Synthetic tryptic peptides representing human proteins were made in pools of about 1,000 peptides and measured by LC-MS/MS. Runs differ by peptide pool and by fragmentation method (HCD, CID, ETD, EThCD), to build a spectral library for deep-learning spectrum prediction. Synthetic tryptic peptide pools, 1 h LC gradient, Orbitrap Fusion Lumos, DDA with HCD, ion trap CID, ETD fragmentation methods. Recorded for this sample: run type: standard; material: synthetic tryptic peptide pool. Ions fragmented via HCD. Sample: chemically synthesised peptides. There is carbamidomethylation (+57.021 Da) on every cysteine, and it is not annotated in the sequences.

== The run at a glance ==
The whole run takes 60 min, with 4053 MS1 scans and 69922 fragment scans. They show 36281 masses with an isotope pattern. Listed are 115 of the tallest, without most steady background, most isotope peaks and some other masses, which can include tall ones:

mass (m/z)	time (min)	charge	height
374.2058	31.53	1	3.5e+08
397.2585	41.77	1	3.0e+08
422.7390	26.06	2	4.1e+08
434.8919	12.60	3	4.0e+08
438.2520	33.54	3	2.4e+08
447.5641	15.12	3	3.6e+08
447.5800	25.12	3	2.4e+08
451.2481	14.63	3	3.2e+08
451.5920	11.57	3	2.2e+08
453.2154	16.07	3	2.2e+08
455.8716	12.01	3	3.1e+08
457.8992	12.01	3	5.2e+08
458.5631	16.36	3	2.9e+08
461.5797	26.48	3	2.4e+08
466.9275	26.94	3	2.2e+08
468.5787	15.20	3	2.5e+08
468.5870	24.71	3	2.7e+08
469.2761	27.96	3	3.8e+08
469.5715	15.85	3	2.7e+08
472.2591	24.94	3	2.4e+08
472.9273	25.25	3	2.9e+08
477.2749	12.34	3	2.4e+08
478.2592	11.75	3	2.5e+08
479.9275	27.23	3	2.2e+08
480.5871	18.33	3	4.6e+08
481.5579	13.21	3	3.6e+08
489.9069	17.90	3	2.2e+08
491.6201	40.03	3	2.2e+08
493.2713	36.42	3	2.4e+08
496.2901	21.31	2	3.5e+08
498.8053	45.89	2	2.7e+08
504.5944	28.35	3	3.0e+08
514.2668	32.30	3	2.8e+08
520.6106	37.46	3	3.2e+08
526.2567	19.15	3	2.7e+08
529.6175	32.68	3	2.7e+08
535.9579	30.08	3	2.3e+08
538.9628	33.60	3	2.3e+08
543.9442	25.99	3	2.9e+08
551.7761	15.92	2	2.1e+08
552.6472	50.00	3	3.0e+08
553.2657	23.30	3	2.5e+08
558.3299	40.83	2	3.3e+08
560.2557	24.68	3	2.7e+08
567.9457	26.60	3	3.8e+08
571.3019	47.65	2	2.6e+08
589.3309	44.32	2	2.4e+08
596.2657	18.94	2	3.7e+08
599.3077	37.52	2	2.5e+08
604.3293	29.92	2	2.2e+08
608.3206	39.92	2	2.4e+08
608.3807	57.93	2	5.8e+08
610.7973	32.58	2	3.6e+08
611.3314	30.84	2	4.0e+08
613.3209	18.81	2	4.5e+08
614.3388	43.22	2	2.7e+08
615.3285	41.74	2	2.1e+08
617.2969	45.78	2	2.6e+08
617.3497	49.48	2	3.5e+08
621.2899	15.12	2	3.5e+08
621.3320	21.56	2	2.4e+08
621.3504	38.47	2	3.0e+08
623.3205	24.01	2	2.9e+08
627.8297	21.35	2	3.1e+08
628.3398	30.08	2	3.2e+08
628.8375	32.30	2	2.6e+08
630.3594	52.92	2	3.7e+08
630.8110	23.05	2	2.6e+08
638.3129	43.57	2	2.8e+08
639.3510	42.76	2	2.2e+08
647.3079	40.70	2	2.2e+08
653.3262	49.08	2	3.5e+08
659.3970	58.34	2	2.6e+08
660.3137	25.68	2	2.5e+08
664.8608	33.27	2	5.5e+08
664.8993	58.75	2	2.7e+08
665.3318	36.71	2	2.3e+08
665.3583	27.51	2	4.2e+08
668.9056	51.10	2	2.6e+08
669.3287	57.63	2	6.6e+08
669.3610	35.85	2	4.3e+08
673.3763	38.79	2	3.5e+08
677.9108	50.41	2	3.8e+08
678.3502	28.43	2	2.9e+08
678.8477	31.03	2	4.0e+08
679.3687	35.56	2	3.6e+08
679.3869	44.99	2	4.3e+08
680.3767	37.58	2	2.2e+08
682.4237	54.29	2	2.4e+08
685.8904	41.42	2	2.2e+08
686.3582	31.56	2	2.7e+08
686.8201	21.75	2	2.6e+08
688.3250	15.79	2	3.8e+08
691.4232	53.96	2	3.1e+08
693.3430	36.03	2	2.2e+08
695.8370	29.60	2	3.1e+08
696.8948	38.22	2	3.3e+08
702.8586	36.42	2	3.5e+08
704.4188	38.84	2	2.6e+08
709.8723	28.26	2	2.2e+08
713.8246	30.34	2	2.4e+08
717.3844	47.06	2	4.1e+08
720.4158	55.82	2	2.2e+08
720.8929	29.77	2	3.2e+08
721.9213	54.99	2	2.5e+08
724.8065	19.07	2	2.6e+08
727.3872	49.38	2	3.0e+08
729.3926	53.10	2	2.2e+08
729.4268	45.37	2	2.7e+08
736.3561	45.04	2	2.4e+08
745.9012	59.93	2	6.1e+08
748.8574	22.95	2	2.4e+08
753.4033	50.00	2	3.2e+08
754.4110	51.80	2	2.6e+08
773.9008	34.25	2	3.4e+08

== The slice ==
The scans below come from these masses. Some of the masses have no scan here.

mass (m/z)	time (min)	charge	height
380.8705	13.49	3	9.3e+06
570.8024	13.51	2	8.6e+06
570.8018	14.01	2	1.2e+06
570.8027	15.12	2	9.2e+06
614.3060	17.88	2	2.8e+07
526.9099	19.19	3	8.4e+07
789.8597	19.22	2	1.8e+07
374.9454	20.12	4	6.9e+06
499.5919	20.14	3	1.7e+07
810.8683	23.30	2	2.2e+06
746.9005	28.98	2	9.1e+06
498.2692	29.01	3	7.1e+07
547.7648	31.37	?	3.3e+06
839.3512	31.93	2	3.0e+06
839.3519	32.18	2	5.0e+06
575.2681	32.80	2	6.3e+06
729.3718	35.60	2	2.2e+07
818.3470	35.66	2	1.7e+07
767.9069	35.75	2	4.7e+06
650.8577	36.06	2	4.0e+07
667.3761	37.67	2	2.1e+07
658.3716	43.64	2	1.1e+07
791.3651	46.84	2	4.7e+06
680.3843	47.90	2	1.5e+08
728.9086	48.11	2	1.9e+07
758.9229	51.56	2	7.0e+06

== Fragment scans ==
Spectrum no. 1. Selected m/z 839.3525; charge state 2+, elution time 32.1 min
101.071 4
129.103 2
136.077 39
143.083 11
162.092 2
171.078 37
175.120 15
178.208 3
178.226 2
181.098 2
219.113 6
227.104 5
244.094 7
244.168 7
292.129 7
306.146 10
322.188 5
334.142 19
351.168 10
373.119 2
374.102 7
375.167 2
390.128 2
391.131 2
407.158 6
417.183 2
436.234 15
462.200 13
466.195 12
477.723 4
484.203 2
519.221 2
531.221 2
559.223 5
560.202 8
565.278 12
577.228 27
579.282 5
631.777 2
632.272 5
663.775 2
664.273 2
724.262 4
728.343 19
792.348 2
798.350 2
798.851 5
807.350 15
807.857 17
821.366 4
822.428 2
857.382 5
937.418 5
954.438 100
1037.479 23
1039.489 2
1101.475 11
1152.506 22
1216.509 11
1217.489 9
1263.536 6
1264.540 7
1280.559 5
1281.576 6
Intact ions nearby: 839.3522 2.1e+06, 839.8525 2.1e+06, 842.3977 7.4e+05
Top candidate: [+26.0157]-SGYQDM[+15.9949]PEYENFR - good
Marked peaks:
175.120  y1+ +R
322.188  y2+ +F
436.234  y3+ +N
565.278  y4+ +E
728.343  y5+ +Y
857.382  y6+ +E
954.438  y7+ +P
477.723  y7++
1101.475  y8+ +M[+15.9949]
1216.509  y9+ +D
171.078  b2+ +[+26.0157]-SG
334.142  b3+ +Y
462.200  b4+ +Q
577.228  b5+ +D
724.262  b6+ +M[+15.9949]
937.418  y7-NH3+
1037.479  y8-CH4SO+
1152.506  y9-CH4SO+
1280.559  y10-CH4SO+
663.775  y10-H2O++
664.273  y10-NH3++
559.223  b5-H2O+
560.202  b5-NH3+
143.083  a2+
306.146  a3+
807.350  p-CH4SO++
227.104  internal PE
244.094  internal QD
292.129  internal YQ
391.131  internal QDM[+15.9949]
407.158  internal YQD
101.071  Imm-Q
136.077  Imm-Y
807.857  p-CH4SO++ iso1
1281.576  y10-CH4SO+ iso1

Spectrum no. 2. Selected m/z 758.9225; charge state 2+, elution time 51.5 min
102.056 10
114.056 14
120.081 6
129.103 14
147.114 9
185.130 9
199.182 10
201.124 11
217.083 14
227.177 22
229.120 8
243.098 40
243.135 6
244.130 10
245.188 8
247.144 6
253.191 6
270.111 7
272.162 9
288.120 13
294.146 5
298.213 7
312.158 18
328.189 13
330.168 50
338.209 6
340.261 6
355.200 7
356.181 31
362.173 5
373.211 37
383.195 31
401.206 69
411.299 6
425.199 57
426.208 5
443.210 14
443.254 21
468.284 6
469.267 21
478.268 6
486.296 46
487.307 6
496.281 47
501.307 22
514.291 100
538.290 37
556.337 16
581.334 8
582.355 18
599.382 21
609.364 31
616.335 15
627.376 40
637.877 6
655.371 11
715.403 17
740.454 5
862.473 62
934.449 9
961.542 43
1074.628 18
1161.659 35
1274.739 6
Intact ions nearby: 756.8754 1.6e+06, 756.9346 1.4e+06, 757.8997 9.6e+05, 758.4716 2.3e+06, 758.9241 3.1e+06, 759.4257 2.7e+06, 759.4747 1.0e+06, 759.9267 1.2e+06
Top candidate: [+42.0106]-AELSLVFVDKPEK - good
Marked peaks:
147.114  y1+ +K
373.211  y3+ +PE
501.307  y4+ +K
616.335  y5+ +D
715.403  y6+ +V
862.473  y7+ +F
961.542  y8+ +V
1074.628  y9+ +L
1161.659  y10+ +S
581.334  y10++
1274.739  y11+ +L
637.877  y11++
114.056  b1+ +[+42.0106]-A
243.098  b2+ +E
356.181  b3+ +L
655.371  b6+ +SLV
129.103  y1-H2O+
355.200  y3-H2O+
538.290  b5-H2O+
328.189  a3+
627.376  a6+
312.158  internal ELS-H2O
330.168  internal ELS
362.173  internal FVD
443.254  internal ELSL
102.056  Imm-E
120.081  Imm-F

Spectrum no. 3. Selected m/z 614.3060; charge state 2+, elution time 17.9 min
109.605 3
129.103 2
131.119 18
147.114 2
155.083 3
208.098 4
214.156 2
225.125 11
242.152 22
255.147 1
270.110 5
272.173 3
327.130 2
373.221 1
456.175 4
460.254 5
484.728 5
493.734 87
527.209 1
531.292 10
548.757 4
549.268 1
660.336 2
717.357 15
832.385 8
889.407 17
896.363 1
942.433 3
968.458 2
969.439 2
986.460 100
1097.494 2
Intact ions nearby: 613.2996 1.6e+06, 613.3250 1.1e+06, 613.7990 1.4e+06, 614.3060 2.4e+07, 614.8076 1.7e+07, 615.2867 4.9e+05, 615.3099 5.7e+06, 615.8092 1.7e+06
Top candidate: LQPGDGEASTPR - firm
Marked peaks:
272.173  y2+ +PR
373.221  y3+ +T
460.254  y4+ +S
531.292  y5+ +A
660.336  y6+ +E
717.357  y7+ +G
832.385  y8+ +D
889.407  y9+ +G
986.460  y10+ +P
493.734  y10++
242.152  b2+ +LQ
255.147  y2-NH3+
968.458  y10-H2O+
969.439  y10-NH3+
484.728  y10-H2O++
1097.494  y11-NH3+
548.757  y11-H2O++
225.125  b2-NH3+
214.156  a2+
155.083  internal PG
270.110  internal PGD
327.130  internal PGDG
456.175  internal PGDGE
527.209  internal PGDGEA
549.268  y11-H2O++ iso1

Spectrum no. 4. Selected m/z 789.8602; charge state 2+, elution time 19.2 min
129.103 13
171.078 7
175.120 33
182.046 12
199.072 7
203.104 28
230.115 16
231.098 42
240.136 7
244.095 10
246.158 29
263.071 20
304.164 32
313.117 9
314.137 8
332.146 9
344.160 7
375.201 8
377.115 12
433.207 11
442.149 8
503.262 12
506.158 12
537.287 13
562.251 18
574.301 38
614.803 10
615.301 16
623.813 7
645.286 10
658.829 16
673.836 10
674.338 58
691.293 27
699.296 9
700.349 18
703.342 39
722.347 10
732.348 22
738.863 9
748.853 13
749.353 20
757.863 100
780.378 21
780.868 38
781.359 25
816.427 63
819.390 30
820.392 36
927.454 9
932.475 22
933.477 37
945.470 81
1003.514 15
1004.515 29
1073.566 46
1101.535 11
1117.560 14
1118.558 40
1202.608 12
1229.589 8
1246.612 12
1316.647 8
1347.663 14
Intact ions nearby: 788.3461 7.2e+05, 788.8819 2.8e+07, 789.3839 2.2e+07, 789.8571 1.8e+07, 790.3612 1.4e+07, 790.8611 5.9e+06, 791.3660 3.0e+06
Top candidate: DM[+15.9949]NEKELEAQEAR - firm
Marked peaks:
175.120  y1+ +R
246.158  y2+ +A
375.201  y3+ +E
503.262  y4+ +Q
574.301  y5+ +A
703.342  y6+ +E
816.427  y7+ +L
945.470  y8+ +E
1073.566  y9+ +K
537.287  y9++
1202.608  y10+ +E
1316.647  y11+ +N
658.829  y11++
732.348  y12++ +M[+15.9949]
263.071  b2+ +DM[+15.9949]
377.115  b3+ +N
506.158  b4+ +E
927.454  y8-H2O+
700.349  y12-CH4SO++
199.072  b2-CH4SO+
313.117  b3-CH4SO+
699.296  b6-CH4SO+
757.863  p-CH4SO++
Looks chimeric with: TETQNALKEEEER, charge 2, m/z 788.88; its peaks: b2+ 231.098, y2+ 304.164, b3+ 332.146, y3+ 433.207, y4+ 562.251, b6+ 645.286, y5+ 691.293, y6+ 819.390, y7+ 932.475, y8+ 1003.514, y9+ 1117.560

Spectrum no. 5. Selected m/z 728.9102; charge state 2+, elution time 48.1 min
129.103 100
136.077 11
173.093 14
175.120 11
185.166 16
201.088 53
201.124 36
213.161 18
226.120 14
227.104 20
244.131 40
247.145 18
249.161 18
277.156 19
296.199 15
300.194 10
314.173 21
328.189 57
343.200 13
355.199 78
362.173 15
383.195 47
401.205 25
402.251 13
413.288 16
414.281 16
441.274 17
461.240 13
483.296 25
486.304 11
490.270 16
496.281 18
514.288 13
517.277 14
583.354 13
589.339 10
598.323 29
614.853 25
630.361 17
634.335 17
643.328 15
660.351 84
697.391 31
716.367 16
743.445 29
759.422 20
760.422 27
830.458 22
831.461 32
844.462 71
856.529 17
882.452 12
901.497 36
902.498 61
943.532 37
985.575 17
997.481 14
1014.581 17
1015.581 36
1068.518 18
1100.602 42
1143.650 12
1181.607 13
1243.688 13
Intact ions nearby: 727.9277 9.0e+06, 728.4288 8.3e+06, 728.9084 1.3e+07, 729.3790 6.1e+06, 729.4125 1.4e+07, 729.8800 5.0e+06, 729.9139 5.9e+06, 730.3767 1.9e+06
Top candidate: AELSLVFVDKPE[-18.0106]K - fair
Marked peaks:
355.199  y3+ +PE[-18.0106]K
483.296  y4+ +K
598.323  y5+ +D
697.391  y6+ +V
844.462  y7+ +F
943.532  y8+ +V
1143.650  y10+ +SL
201.088  b2+ +AE
314.173  b3+ +L
401.205  b4+ +S
514.288  b5+ +L
760.422  b7+ +VF
129.103  y1-H2O+
383.195  b4-H2O+
496.281  b5-H2O+
173.093  a2+
300.194  internal SLV
343.200  internal VDK
362.173  internal FVD
461.240  internal VFVD
490.270  internal FVDK

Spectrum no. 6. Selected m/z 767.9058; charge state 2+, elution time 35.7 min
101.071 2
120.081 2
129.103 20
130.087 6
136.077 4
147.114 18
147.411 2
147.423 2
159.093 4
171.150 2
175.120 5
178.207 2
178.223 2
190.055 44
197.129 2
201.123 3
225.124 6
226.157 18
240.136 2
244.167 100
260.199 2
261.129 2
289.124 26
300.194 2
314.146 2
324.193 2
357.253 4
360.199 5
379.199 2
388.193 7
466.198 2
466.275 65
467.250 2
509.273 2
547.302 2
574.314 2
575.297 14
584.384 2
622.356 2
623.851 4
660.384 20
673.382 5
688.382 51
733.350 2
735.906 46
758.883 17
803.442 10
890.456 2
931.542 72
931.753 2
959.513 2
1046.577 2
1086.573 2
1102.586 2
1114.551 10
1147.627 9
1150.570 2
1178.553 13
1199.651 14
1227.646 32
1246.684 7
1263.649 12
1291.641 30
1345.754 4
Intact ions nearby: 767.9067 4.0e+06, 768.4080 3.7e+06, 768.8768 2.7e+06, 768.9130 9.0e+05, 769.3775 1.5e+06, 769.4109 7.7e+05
Top candidate: [+42.0106]-M[+15.9949]VVTDPRYSALPK - good
Marked peaks:
147.114  y1+ +K
244.167  y2+ +P
357.253  y3+ +L
931.542  y8+
466.275  y8++
1046.577  y9+ +D
1147.627  y10+ +T
574.314  y10++
1246.684  y11+ +V
623.851  y11++
1345.754  y12+ +V
673.382  y12++
190.055  b1+ +[+42.0106]-M[+15.9949]
289.124  b2+ +V
388.193  b3+ +V
1178.553  b10+
1291.641  b11+ +L
129.103  y1-H2O+
130.087  y1-NH3+
226.157  y2-H2O+
225.124  b2-CH4SO+
324.193  b3-CH4SO+
1114.551  b10-CH4SO+
1227.646  b11-CH4SO+
261.129  a2+
360.199  a3+
1150.570  a10+
1263.649  a11+
735.906  p-CH4SO++
201.123  internal VT
300.194  internal VVT
575.297  internal PRYSA
688.382  internal PRYSAL
136.077  Imm-Y

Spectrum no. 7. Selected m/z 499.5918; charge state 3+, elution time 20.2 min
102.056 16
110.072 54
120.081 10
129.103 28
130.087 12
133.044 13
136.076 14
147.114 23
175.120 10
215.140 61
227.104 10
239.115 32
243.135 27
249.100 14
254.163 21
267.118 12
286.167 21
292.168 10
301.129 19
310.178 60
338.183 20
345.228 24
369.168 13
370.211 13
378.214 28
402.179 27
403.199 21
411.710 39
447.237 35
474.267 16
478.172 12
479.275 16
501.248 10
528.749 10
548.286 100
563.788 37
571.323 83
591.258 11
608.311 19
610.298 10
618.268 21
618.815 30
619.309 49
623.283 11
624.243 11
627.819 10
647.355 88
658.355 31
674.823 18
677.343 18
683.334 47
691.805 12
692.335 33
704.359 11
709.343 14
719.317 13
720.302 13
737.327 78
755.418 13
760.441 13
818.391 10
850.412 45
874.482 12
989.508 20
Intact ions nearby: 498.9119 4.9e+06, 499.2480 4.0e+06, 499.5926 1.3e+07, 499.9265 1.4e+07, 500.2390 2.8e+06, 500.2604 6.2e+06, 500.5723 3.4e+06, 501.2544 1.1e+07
Top candidate: LEQHDNIVTHYK - firm
Marked peaks:
147.114  y1+ +K
310.178  y2+ +Y
447.237  y3+ +H
548.286  y4+ +T
647.355  y5+ +V
760.441  y6+ +I
874.482  y7+ +N
989.508  y8+ +D
563.788  y9++ +H
627.819  y10++ +Q
692.335  y11++ +E
243.135  b2+ +LE
623.283  b5+ +QHD
737.327  b6+ +N
369.168  b6++
850.412  b7+ +I
129.103  y1-H2O+
130.087  y1-NH3+
292.168  y2-H2O+
618.815  y10-H2O++
619.309  y10-NH3++
683.334  y11-H2O++
719.317  b6-H2O+
720.302  b6-NH3+
215.140  a2+
239.115  internal TH
301.129  internal HY
338.183  internal VTH
402.179  internal THY
501.248  internal VTHY
102.056  Imm-E
110.072  Imm-H
136.076  Imm-Y

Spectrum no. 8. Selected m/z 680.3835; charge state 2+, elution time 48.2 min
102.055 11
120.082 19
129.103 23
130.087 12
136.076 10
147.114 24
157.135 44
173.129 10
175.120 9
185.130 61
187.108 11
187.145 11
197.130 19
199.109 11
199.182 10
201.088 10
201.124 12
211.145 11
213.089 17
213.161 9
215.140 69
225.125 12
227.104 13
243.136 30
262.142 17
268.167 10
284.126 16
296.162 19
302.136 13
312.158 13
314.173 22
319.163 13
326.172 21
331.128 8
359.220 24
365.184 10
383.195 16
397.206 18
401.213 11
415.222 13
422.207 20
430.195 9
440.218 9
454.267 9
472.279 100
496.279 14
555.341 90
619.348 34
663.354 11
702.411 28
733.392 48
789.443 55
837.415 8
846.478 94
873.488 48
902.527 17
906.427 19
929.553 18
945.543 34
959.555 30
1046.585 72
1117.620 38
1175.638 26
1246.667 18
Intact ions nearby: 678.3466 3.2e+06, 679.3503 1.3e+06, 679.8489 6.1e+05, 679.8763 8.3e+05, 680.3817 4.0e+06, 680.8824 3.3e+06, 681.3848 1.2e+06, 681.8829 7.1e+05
Top candidate: LAETVLNFPLDK - firm
Marked peaks:
147.114  y1+ +K
262.142  y2+ +D
472.279  y4+ +PL
619.348  y5+ +F
733.392  y6+ +N
846.478  y7+ +L
945.543  y8+ +V
1046.585  y9+ +T
1175.638  y10+ +E
1246.667  y11+ +A
185.130  b2+ +LA
314.173  b3+ +E
415.222  b4+ +T
129.103  y1-H2O+
130.087  y1-NH3+
454.267  y4-H2O+
296.162  b3-H2O+
397.206  b4-H2O+
496.279  b5-H2O+
157.135  a2+
173.129  internal TV-CO
201.088  internal AE
201.124  internal TV
211.145  internal PL
213.161  internal VL
284.126  internal AET-H2O
302.136  internal AET
326.172  internal PLD
102.055  Imm-E
120.082  Imm-F

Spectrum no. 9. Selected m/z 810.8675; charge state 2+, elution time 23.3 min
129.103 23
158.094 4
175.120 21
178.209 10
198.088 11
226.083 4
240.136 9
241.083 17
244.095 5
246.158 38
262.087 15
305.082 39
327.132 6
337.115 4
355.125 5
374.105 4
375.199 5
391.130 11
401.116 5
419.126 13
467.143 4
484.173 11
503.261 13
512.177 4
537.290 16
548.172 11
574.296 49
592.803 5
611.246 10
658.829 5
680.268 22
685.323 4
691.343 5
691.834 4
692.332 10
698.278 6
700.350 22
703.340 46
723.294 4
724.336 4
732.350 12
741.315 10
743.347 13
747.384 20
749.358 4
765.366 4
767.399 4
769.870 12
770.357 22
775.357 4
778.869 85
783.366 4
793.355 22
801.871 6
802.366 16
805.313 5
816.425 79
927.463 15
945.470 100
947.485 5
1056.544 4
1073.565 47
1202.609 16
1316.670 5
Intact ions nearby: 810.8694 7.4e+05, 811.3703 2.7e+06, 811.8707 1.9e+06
Against scan 4, this peptide measures about 42.01 Da heavier. The peaks in common include that scan's y6+, y7+, y8+, y9+, y9++, y10+, y11++ and y12++. Shifted by that mass: that scan's b2+ to 305.082, b3+ to 419.126, b4+ to 548.172.
Top candidate: [+42.0106]-DM[+15.9949]NEKELEAQEAR - good
Marked peaks:
175.120  y1+ +R
246.158  y2+ +A
375.199  y3+ +E
503.261  y4+ +Q
574.296  y5+ +A
703.340  y6+ +E
816.425  y7+ +L
945.470  y8+ +E
1073.565  y9+ +K
537.290  y9++
1202.609  y10+ +E
658.829  y11++ +N
732.350  y12++ +M[+15.9949]
305.082  b2+ +[+42.0106]-DM[+15.9949]
419.126  b3+ +N
548.172  b4+ +E
805.313  b6+ +KE
158.094  y1-NH3+
927.463  y8-H2O+
1056.544  y9-NH3+
592.803  y10-H2O++
700.350  y12-CH4SO++
241.083  b2-CH4SO+
355.125  b3-CH4SO+
401.116  b3-H2O+
484.173  b4-CH4SO+
741.315  b6-CH4SO+
391.130  a3+
778.869  p-CH4SO++
801.871  p-H2O++
226.083  internal NE-H2O
244.095  internal NE
262.087  internal M[+15.9949]N

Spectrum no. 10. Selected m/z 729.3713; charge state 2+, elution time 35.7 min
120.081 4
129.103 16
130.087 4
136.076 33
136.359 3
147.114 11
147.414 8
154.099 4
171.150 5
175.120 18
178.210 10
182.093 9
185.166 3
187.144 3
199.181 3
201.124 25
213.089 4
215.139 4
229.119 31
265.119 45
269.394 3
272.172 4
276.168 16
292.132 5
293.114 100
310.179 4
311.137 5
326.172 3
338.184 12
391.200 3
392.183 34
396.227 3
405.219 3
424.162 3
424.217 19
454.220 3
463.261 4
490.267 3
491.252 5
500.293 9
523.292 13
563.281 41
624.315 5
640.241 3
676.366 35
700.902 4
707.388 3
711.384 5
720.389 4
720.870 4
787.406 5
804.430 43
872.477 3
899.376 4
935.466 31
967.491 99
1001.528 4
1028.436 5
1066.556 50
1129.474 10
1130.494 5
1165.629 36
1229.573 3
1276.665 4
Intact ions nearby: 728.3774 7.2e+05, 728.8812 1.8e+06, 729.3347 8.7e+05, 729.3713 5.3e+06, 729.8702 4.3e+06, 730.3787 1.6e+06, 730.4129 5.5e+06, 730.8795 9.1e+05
Top candidate: YEVVYQIGTETR - firm
Marked peaks:
175.120  y1+ +R
276.168  y2+ +T
563.281  y5+ +GTE
676.366  y6+ +I
804.430  y7+ +Q
967.491  y8+ +Y
1066.556  y9+ +V
1165.629  y10+ +V
293.114  b2+ +YE
392.183  b3+ +V
491.252  b4+ +V
1276.665  y11-H2O+
265.119  a2+
463.261  a4+
201.124  internal EV-CO
229.119  internal EV
292.132  internal YQ
391.200  internal VYQ
405.219  internal YQI
490.267  internal VVYQ
136.076  Imm-Y

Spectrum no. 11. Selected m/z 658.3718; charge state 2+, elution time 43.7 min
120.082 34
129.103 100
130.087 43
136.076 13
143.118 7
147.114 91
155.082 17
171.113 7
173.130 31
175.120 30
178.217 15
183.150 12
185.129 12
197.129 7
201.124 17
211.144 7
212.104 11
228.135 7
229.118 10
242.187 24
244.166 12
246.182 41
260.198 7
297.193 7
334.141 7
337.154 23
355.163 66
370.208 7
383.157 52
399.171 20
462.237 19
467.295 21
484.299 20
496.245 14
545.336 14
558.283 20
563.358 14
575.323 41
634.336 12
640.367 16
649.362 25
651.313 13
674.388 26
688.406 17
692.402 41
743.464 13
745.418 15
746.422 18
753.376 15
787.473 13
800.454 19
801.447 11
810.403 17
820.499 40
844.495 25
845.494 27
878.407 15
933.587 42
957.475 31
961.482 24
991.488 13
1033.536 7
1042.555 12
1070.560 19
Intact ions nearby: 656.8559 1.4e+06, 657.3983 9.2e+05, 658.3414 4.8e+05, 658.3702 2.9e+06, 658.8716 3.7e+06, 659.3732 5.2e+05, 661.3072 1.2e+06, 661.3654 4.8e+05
Top candidate: ED[-18.0106]GVLKEGFLVK - tentative; alternatively E[-18.0106]DGVLKEGFLVK - speculative
Marked peaks for the first candidate:
147.114  y1+ +K
246.182  y2+ +V
563.358  y5+ +GFL
692.402  y6+ +E
820.499  y7+ +K
933.587  y8+ +L
467.295  y8++
545.336  y10++ +GV
383.157  b4+
496.245  b5+ +L
753.376  b7+ +KE
810.403  b8+ +G
957.475  b9+ +F
1070.560  b10+ +L
129.103  y1-H2O+
130.087  y1-NH3+
674.388  y6-H2O+
355.163  a4+
1042.555  a10+
649.362  p-H2O++
242.187  internal LK
334.141  internal EGF
462.237  internal KEGF
120.082  Imm-F

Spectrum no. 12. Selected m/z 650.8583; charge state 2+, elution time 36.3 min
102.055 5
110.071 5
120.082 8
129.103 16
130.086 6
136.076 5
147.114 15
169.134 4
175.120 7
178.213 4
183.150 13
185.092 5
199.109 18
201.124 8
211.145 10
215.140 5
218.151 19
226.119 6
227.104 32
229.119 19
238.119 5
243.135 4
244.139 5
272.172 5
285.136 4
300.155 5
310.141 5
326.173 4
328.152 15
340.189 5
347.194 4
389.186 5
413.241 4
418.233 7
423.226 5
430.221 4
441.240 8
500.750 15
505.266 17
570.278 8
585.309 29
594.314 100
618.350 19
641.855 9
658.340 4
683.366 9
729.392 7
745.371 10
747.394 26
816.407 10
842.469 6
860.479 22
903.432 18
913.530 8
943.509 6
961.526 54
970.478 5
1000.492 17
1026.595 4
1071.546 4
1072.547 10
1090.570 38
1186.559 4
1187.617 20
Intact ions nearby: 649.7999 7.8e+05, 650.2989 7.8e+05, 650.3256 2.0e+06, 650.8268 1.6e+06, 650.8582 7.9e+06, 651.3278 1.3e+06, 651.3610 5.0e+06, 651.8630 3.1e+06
Top candidate: IPETLELSAEAK - firm
Marked peaks:
147.114  y1+ +K
218.151  y2+ +A
347.194  y3+ +E
418.233  y4+ +A
505.266  y5+ +S
618.350  y6+ +L
747.394  y7+ +E
860.479  y8+ +L
961.526  y9+ +T
1090.570  y10+ +E
1187.617  y11+ +P
594.314  y11++
211.145  b2+ +IP
340.189  b3+ +E
441.240  b4+ +T
683.366  b6+ +LE
129.103  y1-H2O+
130.086  y1-NH3+
201.124  y2-NH3+
842.469  y8-H2O+
943.509  y9-H2O+
585.309  y11-H2O++
423.226  b4-H2O+
183.150  a2+
413.241  a4+
641.855  p-H2O++
199.109  internal PE-CO
215.140  internal TL
227.104  internal PE
243.135  internal LE
310.141  internal PET-H2O
328.152  internal PET
570.278  internal PETLE
102.055  Imm-E

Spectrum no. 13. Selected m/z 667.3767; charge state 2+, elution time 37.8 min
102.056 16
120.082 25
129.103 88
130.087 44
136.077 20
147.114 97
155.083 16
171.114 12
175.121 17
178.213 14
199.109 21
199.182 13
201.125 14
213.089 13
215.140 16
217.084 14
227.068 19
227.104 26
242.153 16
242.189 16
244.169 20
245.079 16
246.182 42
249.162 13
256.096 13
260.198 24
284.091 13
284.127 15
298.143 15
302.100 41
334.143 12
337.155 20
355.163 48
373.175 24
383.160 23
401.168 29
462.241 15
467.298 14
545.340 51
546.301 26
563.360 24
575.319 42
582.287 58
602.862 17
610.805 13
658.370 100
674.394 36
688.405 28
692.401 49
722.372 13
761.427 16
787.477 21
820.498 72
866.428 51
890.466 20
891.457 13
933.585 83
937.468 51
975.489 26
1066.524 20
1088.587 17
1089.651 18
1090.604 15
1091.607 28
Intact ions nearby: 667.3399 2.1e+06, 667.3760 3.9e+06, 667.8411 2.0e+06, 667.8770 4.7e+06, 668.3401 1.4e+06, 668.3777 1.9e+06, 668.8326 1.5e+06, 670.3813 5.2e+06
Top candidate: EDGVLKEGFLVK - firm
Marked peaks:
147.114  y1+ +K
246.182  y2+ +V
563.360  y5+ +GFL
692.401  y6+ +E
820.498  y7+ +K
933.585  y8+ +L
467.298  y8++
545.340  y10++ +GV
602.862  y11++ +D
245.079  b2+ +ED
302.100  b3+ +G
401.168  b4+ +V
975.489  b9+
129.103  y1-H2O+
130.087  y1-NH3+
674.394  y6-H2O+
227.068  b2-H2O+
284.091  b3-H2O+
383.160  b4-H2O+
102.056  a1+
217.084  a2+
373.175  a4+
658.370  p-H2O++
242.189  internal LK
334.143  internal EGF
462.241  internal KEGF
120.082  Imm-F

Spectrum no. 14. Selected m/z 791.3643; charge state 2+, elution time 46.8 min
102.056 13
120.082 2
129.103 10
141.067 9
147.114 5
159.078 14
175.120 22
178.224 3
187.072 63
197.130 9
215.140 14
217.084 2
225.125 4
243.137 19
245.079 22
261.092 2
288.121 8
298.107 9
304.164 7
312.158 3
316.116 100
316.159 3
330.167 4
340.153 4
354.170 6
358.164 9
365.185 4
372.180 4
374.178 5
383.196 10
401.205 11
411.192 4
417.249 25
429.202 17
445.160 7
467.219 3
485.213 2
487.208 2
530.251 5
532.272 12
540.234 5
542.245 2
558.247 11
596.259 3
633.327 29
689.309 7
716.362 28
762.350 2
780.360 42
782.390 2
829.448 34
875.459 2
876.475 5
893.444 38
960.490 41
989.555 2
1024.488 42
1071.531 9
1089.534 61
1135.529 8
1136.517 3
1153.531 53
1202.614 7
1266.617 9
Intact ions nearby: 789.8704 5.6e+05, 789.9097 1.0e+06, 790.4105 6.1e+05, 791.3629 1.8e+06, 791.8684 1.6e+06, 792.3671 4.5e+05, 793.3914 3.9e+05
Top candidate: ADEIEMIM[+15.9949]TDLER - firm
Marked peaks:
175.120  y1+ +R
304.164  y2+ +E
417.249  y3+ +L
532.272  y4+ +D
633.327  y5+ +T
780.360  y6+ +M[+15.9949]
893.444  y7+ +I
1024.488  y8+ +M
1153.531  y9+ +E
1266.617  y10+ +I
187.072  b2+ +AD
316.116  b3+ +E
429.202  b4+ +I
558.247  b5+ +E
716.362  y6-CH4SO+
762.350  y6-H2O+
829.448  y7-CH4SO+
960.490  y8-CH4SO+
1089.534  y9-CH4SO+
1135.529  y9-H2O+
1202.614  y10-CH4SO+
298.107  b3-H2O+
411.192  b4-H2O+
540.234  b5-H2O+
159.078  a2+
288.121  a3+
401.205  a4+
530.251  a5+
215.140  internal EI-CO
217.084  internal TD
225.125  internal EI-H2O
243.137  internal EI
245.079  internal DE
261.092  internal EM
312.158  internal TDL-H2O
330.167  internal TDL
340.153  internal DEI-H2O
354.170  internal EIE-H2O
358.164  internal DEI
372.180  internal EIE
374.178  internal IEM
487.208  internal DEIE
102.056  Imm-E
1136.517  y9-H2O+ iso1

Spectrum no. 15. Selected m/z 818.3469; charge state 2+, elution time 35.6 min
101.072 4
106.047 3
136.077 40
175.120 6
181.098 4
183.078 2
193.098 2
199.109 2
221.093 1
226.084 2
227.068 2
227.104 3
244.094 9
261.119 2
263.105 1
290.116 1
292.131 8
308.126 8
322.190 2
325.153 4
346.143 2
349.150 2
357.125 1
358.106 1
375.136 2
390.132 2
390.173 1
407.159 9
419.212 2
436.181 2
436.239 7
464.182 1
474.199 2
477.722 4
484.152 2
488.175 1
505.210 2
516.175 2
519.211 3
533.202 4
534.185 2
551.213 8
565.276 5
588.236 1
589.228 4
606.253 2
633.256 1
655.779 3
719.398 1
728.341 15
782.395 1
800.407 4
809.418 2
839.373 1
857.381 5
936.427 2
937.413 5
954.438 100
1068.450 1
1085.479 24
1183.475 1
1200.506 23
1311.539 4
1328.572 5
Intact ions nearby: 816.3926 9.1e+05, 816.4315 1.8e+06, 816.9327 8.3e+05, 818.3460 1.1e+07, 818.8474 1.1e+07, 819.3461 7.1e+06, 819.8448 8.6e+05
Relative to scan 1, this peptide measures about 42.01 Da lighter. Recurring here: scan 1's y1+, y2+, y4+, y5+, y6+, y7+ and y7++.
Top candidate: SGYQDMPEYENFR - firm
Marked peaks:
175.120  y1+ +R
322.190  y2+ +F
565.276  y4+ +EN
728.341  y5+ +Y
857.381  y6+ +E
954.438  y7+ +P
477.722  y7++
1085.479  y8+ +M
1200.506  y9+ +D
1328.572  y10+ +Q
308.126  b3+ +SGY
436.181  b4+ +Q
551.213  b5+ +D
839.373  y6-H2O+
936.427  y7-H2O+
937.413  y7-NH3+
1068.450  y8-NH3+
1183.475  y9-NH3+
1311.539  y10-NH3+
655.779  y10-H2O++
290.116  b3-H2O+
533.202  b5-H2O+
534.185  b5-NH3+
193.098  internal GY-CO
199.109  internal PE-CO
221.093  internal GY
227.104  internal PE
244.094  internal QD
292.131  internal YQ
349.150  internal GYQ
375.136  internal QDM
390.173  internal PEY
407.159  internal YQD
464.182  internal GYQD
519.211  internal PEYE
633.256  internal PEYEN
101.072  Imm-Q
136.077  Imm-Y

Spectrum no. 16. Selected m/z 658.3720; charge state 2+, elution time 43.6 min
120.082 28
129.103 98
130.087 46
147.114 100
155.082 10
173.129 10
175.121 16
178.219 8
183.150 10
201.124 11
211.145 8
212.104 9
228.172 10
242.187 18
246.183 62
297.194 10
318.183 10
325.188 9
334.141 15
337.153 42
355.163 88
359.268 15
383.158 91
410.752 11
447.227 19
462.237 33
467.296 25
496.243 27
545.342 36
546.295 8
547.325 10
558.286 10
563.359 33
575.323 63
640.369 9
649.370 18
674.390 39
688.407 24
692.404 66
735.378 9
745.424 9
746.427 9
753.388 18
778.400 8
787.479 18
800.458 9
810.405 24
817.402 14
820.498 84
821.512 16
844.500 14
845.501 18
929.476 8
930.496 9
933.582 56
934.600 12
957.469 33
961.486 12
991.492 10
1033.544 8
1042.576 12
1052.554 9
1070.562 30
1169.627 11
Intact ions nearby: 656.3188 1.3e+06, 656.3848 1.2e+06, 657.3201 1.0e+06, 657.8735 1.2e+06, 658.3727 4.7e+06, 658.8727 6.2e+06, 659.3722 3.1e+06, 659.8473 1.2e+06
Compared with scan 13, the neutral mass is about 18.01 Da lighter. The peaks in common include scan 13's y1+, y2+, y5+, y6+, y7+, y8+, y8++ and y10++. Moved by the same mass: scan 13's b4+ to 383.158, b9+ to 957.469.
Top candidate: ED[-18.0106]GVLKEGFLVK - tentative; alternatively E[-18.0106]DGVLKEGFLVK - speculative
Marked peaks for the first candidate:
147.114  y1+ +K
246.183  y2+ +V
359.268  y3+ +L
563.359  y5+ +GF
692.404  y6+ +E
820.498  y7+ +K
410.752  y7++
933.582  y8+ +L
467.296  y8++
545.342  y10++ +GV
383.158  b4+
496.243  b5+ +L
753.388  b7+ +KE
810.405  b8+ +G
957.469  b9+ +F
1070.562  b10+ +L
1169.627  b11+ +V
129.103  y1-H2O+
130.087  y1-NH3+
228.172  y2-H2O+
674.390  y6-H2O+
735.378  b7-H2O+
1052.554  b10-H2O+
355.163  a4+
929.476  a9+
1042.576  a10+
649.370  p-H2O++
242.187  internal LK
318.183  internal GFL
334.141  internal EGF
447.227  internal EGFL
462.237  internal KEGF
120.082  Imm-F
821.512  y7+ iso1
934.600  y8+ iso1

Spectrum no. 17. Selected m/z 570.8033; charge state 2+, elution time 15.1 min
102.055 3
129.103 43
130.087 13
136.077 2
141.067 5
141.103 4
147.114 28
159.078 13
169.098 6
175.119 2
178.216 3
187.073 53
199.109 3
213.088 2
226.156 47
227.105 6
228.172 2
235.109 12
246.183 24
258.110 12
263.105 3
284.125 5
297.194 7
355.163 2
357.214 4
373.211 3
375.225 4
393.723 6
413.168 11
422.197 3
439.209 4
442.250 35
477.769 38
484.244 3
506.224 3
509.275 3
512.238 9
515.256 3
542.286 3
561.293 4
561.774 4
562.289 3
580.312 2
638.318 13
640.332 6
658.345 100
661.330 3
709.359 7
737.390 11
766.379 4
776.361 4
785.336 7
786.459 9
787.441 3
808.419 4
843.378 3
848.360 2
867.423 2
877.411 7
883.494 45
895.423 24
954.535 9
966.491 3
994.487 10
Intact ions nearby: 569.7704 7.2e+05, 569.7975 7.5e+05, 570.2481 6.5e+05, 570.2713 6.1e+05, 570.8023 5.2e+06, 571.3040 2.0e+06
Top candidate: GEAPKPGEEVK - firm
Marked peaks:
147.114  y1+ +K
246.183  y2+ +V
375.225  y3+ +E
561.293  y5+ +GE
658.345  y6+ +P
393.723  y7++ +K
883.494  y8+ +P
442.250  y8++
954.535  y9+ +A
477.769  y9++
542.286  y10++ +E
187.073  b2+ +GE
258.110  b3+ +A
355.163  b4+ +P
580.312  b6+ +KP
766.379  b8+ +GE
895.423  b9+ +E
994.487  b10+ +V
129.103  y1-H2O+
130.087  y1-NH3+
228.172  y2-H2O+
357.214  y3-H2O+
640.332  y6-H2O+
877.411  b9-H2O+
439.209  b9-H2O++
159.078  a2+
867.423  a9+
966.491  a10+
562.289  p-NH3++
141.103  internal AP-CO
169.098  internal AP
226.156  internal PK
284.125  internal PGE
297.194  internal APK
413.168  internal PGEE
509.275  internal PKPGE
512.238  internal PGEEV
638.318  internal PKPGEE
102.055  Imm-E

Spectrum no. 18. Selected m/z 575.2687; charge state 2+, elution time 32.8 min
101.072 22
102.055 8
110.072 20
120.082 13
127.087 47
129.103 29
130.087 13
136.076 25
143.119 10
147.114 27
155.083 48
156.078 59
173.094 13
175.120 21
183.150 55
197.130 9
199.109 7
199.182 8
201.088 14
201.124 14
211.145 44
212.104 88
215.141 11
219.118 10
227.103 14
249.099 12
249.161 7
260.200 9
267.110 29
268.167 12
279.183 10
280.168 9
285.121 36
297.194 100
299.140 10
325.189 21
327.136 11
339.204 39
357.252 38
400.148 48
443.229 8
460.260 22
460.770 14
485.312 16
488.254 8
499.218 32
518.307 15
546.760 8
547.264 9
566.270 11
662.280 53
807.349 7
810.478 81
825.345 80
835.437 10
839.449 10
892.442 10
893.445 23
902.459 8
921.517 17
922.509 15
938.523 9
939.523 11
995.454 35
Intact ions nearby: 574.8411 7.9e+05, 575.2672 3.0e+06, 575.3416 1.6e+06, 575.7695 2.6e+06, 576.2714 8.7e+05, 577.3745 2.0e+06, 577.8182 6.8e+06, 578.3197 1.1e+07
Top candidate: GPGLYYVDEH - firm
Marked peaks:
156.078  y1+ +H
285.121  y2+ +E
400.148  y3+ +D
499.218  y4+ +V
662.280  y5+ +Y
825.345  y6+ +Y
995.454  y8+ +GL
546.760  y9++ +P
155.083  b2+ +GP
212.104  b3+ +G
325.189  b4+ +L
488.254  b5+ +Y
267.110  y2-H2O+
127.087  a2+
297.194  a4+
460.260  a5+
268.167  internal PGL
299.140  internal YY-CO
327.136  internal YY
102.055  Imm-E
110.072  Imm-H
136.076  Imm-Y
547.264  y9++ iso1

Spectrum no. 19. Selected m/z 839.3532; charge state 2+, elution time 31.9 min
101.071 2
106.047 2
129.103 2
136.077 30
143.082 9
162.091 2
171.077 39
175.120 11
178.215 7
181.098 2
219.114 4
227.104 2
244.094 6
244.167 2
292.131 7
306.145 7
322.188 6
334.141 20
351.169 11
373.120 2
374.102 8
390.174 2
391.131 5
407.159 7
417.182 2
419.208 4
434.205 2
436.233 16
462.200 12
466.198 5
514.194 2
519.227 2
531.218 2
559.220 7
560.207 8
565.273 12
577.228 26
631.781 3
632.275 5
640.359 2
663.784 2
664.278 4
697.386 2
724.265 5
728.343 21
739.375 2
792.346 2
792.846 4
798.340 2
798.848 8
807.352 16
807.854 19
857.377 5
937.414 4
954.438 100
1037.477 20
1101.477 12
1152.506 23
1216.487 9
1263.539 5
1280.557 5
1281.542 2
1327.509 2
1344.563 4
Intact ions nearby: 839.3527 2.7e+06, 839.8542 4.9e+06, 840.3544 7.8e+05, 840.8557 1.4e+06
The same precursor as scan 1 and at about the same time. The peaks in common include scan 1's y1+, y2+, y3+, y4+, y5+, y6+, y7+ and y8+.
Top candidate: [+26.0157]-SGYQDM[+15.9949]PEYENFR - good
Marked peaks:
175.120  y1+ +R
322.188  y2+ +F
436.233  y3+ +N
565.273  y4+ +E
728.343  y5+ +Y
857.377  y6+ +E
954.438  y7+ +P
1101.477  y8+ +M[+15.9949]
1344.563  y10+ +QD
171.077  b2+ +[+26.0157]-SG
334.141  b3+ +Y
462.200  b4+ +Q
577.228  b5+ +D
724.265  b6+ +M[+15.9949]
419.208  y3-NH3+
937.414  y7-NH3+
1037.477  y8-CH4SO+
1152.506  y9-CH4SO+
1280.557  y10-CH4SO+
663.784  y10-H2O++
559.220  b5-H2O+
560.207  b5-NH3+
143.082  a2+
306.145  a3+
434.205  a4+
807.352  p-CH4SO++
227.104  internal PE
244.094  internal QD
292.131  internal YQ
390.174  internal PEY
391.131  internal QDM[+15.9949]
407.159  internal YQD
101.071  Imm-Q
136.077  Imm-Y
807.854  p-CH4SO++ iso1
1281.542  y10-CH4SO+ iso1

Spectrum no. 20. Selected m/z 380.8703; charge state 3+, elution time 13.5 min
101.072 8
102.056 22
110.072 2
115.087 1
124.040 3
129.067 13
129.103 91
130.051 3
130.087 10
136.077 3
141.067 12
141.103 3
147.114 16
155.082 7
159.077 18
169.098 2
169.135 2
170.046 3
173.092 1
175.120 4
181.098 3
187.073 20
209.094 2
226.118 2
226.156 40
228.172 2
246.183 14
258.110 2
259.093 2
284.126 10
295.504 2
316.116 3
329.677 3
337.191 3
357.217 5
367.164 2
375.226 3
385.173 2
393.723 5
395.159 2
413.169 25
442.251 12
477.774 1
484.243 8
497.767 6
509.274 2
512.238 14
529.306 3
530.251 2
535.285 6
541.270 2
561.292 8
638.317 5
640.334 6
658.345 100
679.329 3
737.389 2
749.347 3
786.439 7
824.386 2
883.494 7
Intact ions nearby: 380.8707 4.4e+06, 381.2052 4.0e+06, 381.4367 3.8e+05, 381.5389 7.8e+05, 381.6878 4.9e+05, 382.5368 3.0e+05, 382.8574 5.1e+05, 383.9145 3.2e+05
The same neutral mass as scan 17, at another charge, but 2 min earlier. Recurring here: scan 17's y2+, y3+, y5+, y6+, y7++, y8+, y8++ and y9++.
Top candidate: GEAPKPGEEVK - firm
Marked peaks:
147.114  y1+ +K
246.183  y2+ +V
375.226  y3+ +E
561.292  y5+ +GE
658.345  y6+ +P
329.677  y6++
786.439  y7+ +K
393.723  y7++
883.494  y8+ +P
442.251  y8++
477.774  y9++ +A
187.073  b2+ +GE
258.110  b3+ +A
129.103  y1-H2O+
130.087  y1-NH3+
228.172  y2-H2O+
357.217  y3-H2O+
640.334  y6-H2O+
749.347  b8-NH3+
159.077  a2+
141.103  internal AP-CO
155.082  internal PG
169.098  internal AP
226.156  internal PK
259.093  internal EE
284.126  internal PGE
316.116  internal GEE
413.169  internal PGEE
509.274  internal PKPGE
512.238  internal PGEEV
638.317  internal PKPGEE
102.056  Imm-E

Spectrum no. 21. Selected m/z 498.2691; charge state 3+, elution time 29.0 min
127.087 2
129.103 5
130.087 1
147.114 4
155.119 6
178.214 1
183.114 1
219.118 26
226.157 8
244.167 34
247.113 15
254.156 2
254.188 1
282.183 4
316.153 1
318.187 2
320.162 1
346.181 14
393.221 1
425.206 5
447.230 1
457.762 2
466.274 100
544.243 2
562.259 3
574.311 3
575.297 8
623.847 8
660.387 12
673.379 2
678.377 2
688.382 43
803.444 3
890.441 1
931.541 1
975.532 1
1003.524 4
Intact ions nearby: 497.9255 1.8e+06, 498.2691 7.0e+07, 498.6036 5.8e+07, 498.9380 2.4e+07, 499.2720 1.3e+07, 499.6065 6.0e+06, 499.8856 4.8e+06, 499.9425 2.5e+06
Relative to scan 6, the neutral mass is about 42.01 Da lighter. Shared peaks include that scan's y1+, y2+, y8+, y8++, y10++, y11++ and y12++. Moved by the same mass: scan 6's b2+ to 247.113, b3+ to 346.181.
Top candidate: M[+15.9949]VVTDPRYSALPK - firm
Marked peaks:
147.114  y1+ +K
244.167  y2+ +P
931.541  y8+
466.274  y8++
574.311  y10++ +TD
623.847  y11++ +V
673.379  y12++ +V
247.113  b2+ +M[+15.9949]V
346.181  b3+ +V
447.230  b4+ +T
562.259  b5+ +D
129.103  y1-H2O+
130.087  y1-NH3+
226.157  y2-H2O+
457.762  y8-NH3++
183.114  b2-CH4SO+
282.183  b3-CH4SO+
544.243  b5-H2O+
219.118  a2+
318.187  a3+
316.153  internal VTD
575.297  internal PRYSA
688.382  internal PRYSAL

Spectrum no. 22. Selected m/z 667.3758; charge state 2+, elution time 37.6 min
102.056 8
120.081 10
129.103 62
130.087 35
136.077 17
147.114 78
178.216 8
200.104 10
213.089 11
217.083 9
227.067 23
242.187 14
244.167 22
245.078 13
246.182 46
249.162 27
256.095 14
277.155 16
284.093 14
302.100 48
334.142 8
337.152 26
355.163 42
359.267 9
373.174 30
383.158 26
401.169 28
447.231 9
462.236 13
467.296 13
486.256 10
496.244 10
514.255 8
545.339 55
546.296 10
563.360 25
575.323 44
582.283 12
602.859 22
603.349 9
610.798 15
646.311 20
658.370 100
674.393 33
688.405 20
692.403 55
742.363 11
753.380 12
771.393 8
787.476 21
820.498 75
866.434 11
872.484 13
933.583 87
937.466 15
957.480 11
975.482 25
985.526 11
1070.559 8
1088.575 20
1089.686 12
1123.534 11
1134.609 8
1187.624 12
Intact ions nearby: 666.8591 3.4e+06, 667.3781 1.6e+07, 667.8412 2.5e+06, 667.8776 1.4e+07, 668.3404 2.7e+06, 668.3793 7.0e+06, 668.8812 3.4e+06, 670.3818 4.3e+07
Same precursor as scan 13 and at about the same time. The peaks in common include scan 13's y2+, y5+, y6+, y7+, y8+, y8++, y10++ and y11++.
Top candidate: EDGVLKEGFLVK - firm
Marked peaks:
147.114  y1+ +K
246.182  y2+ +V
359.267  y3+ +L
563.360  y5+ +GF
692.403  y6+ +E
820.498  y7+ +K
933.583  y8+ +L
467.296  y8++
1089.686  y10+ +GV
545.339  y10++
602.859  y11++ +D
245.078  b2+ +ED
302.100  b3+ +G
401.169  b4+ +V
514.255  b5+ +L
771.393  b7+ +KE
975.482  b9+ +GF
1088.575  b10+ +L
1187.624  b11+ +V
129.103  y1-H2O+
130.087  y1-NH3+
674.393  y6-H2O+
227.067  b2-H2O+
284.093  b3-H2O+
383.158  b4-H2O+
496.244  b5-H2O+
753.380  b7-H2O+
957.480  b9-H2O+
1070.559  b10-H2O+
102.056  a1+
217.083  a2+
373.174  a4+
486.256  a5+
658.370  p-H2O++
242.187  internal LK
334.142  internal EGF
447.231  internal EGFL
462.236  internal KEGF
120.081  Imm-F

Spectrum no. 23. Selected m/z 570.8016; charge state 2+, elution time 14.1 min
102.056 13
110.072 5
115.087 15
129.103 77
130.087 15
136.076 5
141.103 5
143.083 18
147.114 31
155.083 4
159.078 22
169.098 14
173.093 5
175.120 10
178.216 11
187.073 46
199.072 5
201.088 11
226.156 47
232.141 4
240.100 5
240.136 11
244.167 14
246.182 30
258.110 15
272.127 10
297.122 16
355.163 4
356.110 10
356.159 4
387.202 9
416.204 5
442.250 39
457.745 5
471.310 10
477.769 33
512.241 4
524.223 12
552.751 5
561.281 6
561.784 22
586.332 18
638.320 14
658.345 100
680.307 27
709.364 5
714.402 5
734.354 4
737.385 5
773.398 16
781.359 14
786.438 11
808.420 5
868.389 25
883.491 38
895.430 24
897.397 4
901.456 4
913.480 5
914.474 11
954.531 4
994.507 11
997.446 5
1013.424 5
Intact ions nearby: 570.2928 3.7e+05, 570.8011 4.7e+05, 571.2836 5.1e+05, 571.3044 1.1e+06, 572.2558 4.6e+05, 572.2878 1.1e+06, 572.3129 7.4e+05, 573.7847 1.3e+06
The same neutral mass as scan 20, at another charge. Recurring here: scan 20's b3+, y1+, y2+, y6+, y7+, y8+, y8++ and y9++.
Top candidate: GEAPKPGEEVK - firm
Marked peaks:
147.114  y1+ +K
246.182  y2+ +V
658.345  y6+
786.438  y7+ +K
883.491  y8+ +P
442.250  y8++
954.531  y9+ +A
477.769  y9++
187.073  b2+ +GE
258.110  b3+ +A
355.163  b4+ +P
895.430  b9+
129.103  y1-H2O+
130.087  y1-NH3+
240.100  b3-H2O+
159.078  a2+
141.103  internal AP-CO
155.083  internal PG
169.098  internal AP
173.093  internal EA-CO
201.088  internal EA
226.156  internal PK
512.241  internal PGEEV
638.320  internal PKPGEE
102.056  Imm-E

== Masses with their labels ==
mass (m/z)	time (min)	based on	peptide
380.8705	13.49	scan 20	GEAPKPGEEVK
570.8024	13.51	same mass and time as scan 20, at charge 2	GEAPKPGEEVK
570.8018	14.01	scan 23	GEAPKPGEEVK
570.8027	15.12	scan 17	GEAPKPGEEVK
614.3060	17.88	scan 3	LQPGDGEASTPR
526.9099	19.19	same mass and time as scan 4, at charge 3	DM[+15.9949]NEKELEAQEAR
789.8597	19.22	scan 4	DM[+15.9949]NEKELEAQEAR
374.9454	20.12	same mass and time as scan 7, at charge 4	LEQHDNIVTHYK
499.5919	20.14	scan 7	LEQHDNIVTHYK
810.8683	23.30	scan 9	[+42.0106]-DM[+15.9949]NEKELEAQEAR
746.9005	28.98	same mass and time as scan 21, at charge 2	M[+15.9949]VVTDPRYSALPK
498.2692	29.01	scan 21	M[+15.9949]VVTDPRYSALPK
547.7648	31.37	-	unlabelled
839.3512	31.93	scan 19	[+26.0157]-SGYQDM[+15.9949]PEYENFR
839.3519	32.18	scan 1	[+26.0157]-SGYQDM[+15.9949]PEYENFR
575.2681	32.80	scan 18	GPGLYYVDEH
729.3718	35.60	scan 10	YEVVYQIGTETR
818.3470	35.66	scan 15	SGYQDMPEYENFR
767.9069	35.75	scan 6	[+42.0106]-M[+15.9949]VVTDPRYSALPK
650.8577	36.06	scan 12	IPETLELSAEAK
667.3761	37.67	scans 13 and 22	EDGVLKEGFLVK
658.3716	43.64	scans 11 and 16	ED[-18.0106]GVLKEGFLVK (site uncertain)
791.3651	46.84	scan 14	ADEIEMIM[+15.9949]TDLER
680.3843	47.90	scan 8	LAETVLNFPLDK
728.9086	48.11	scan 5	AELSLVFVDKPE[-18.0106]K (uncertain)
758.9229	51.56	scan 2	[+42.0106]-AELSLVFVDKPEK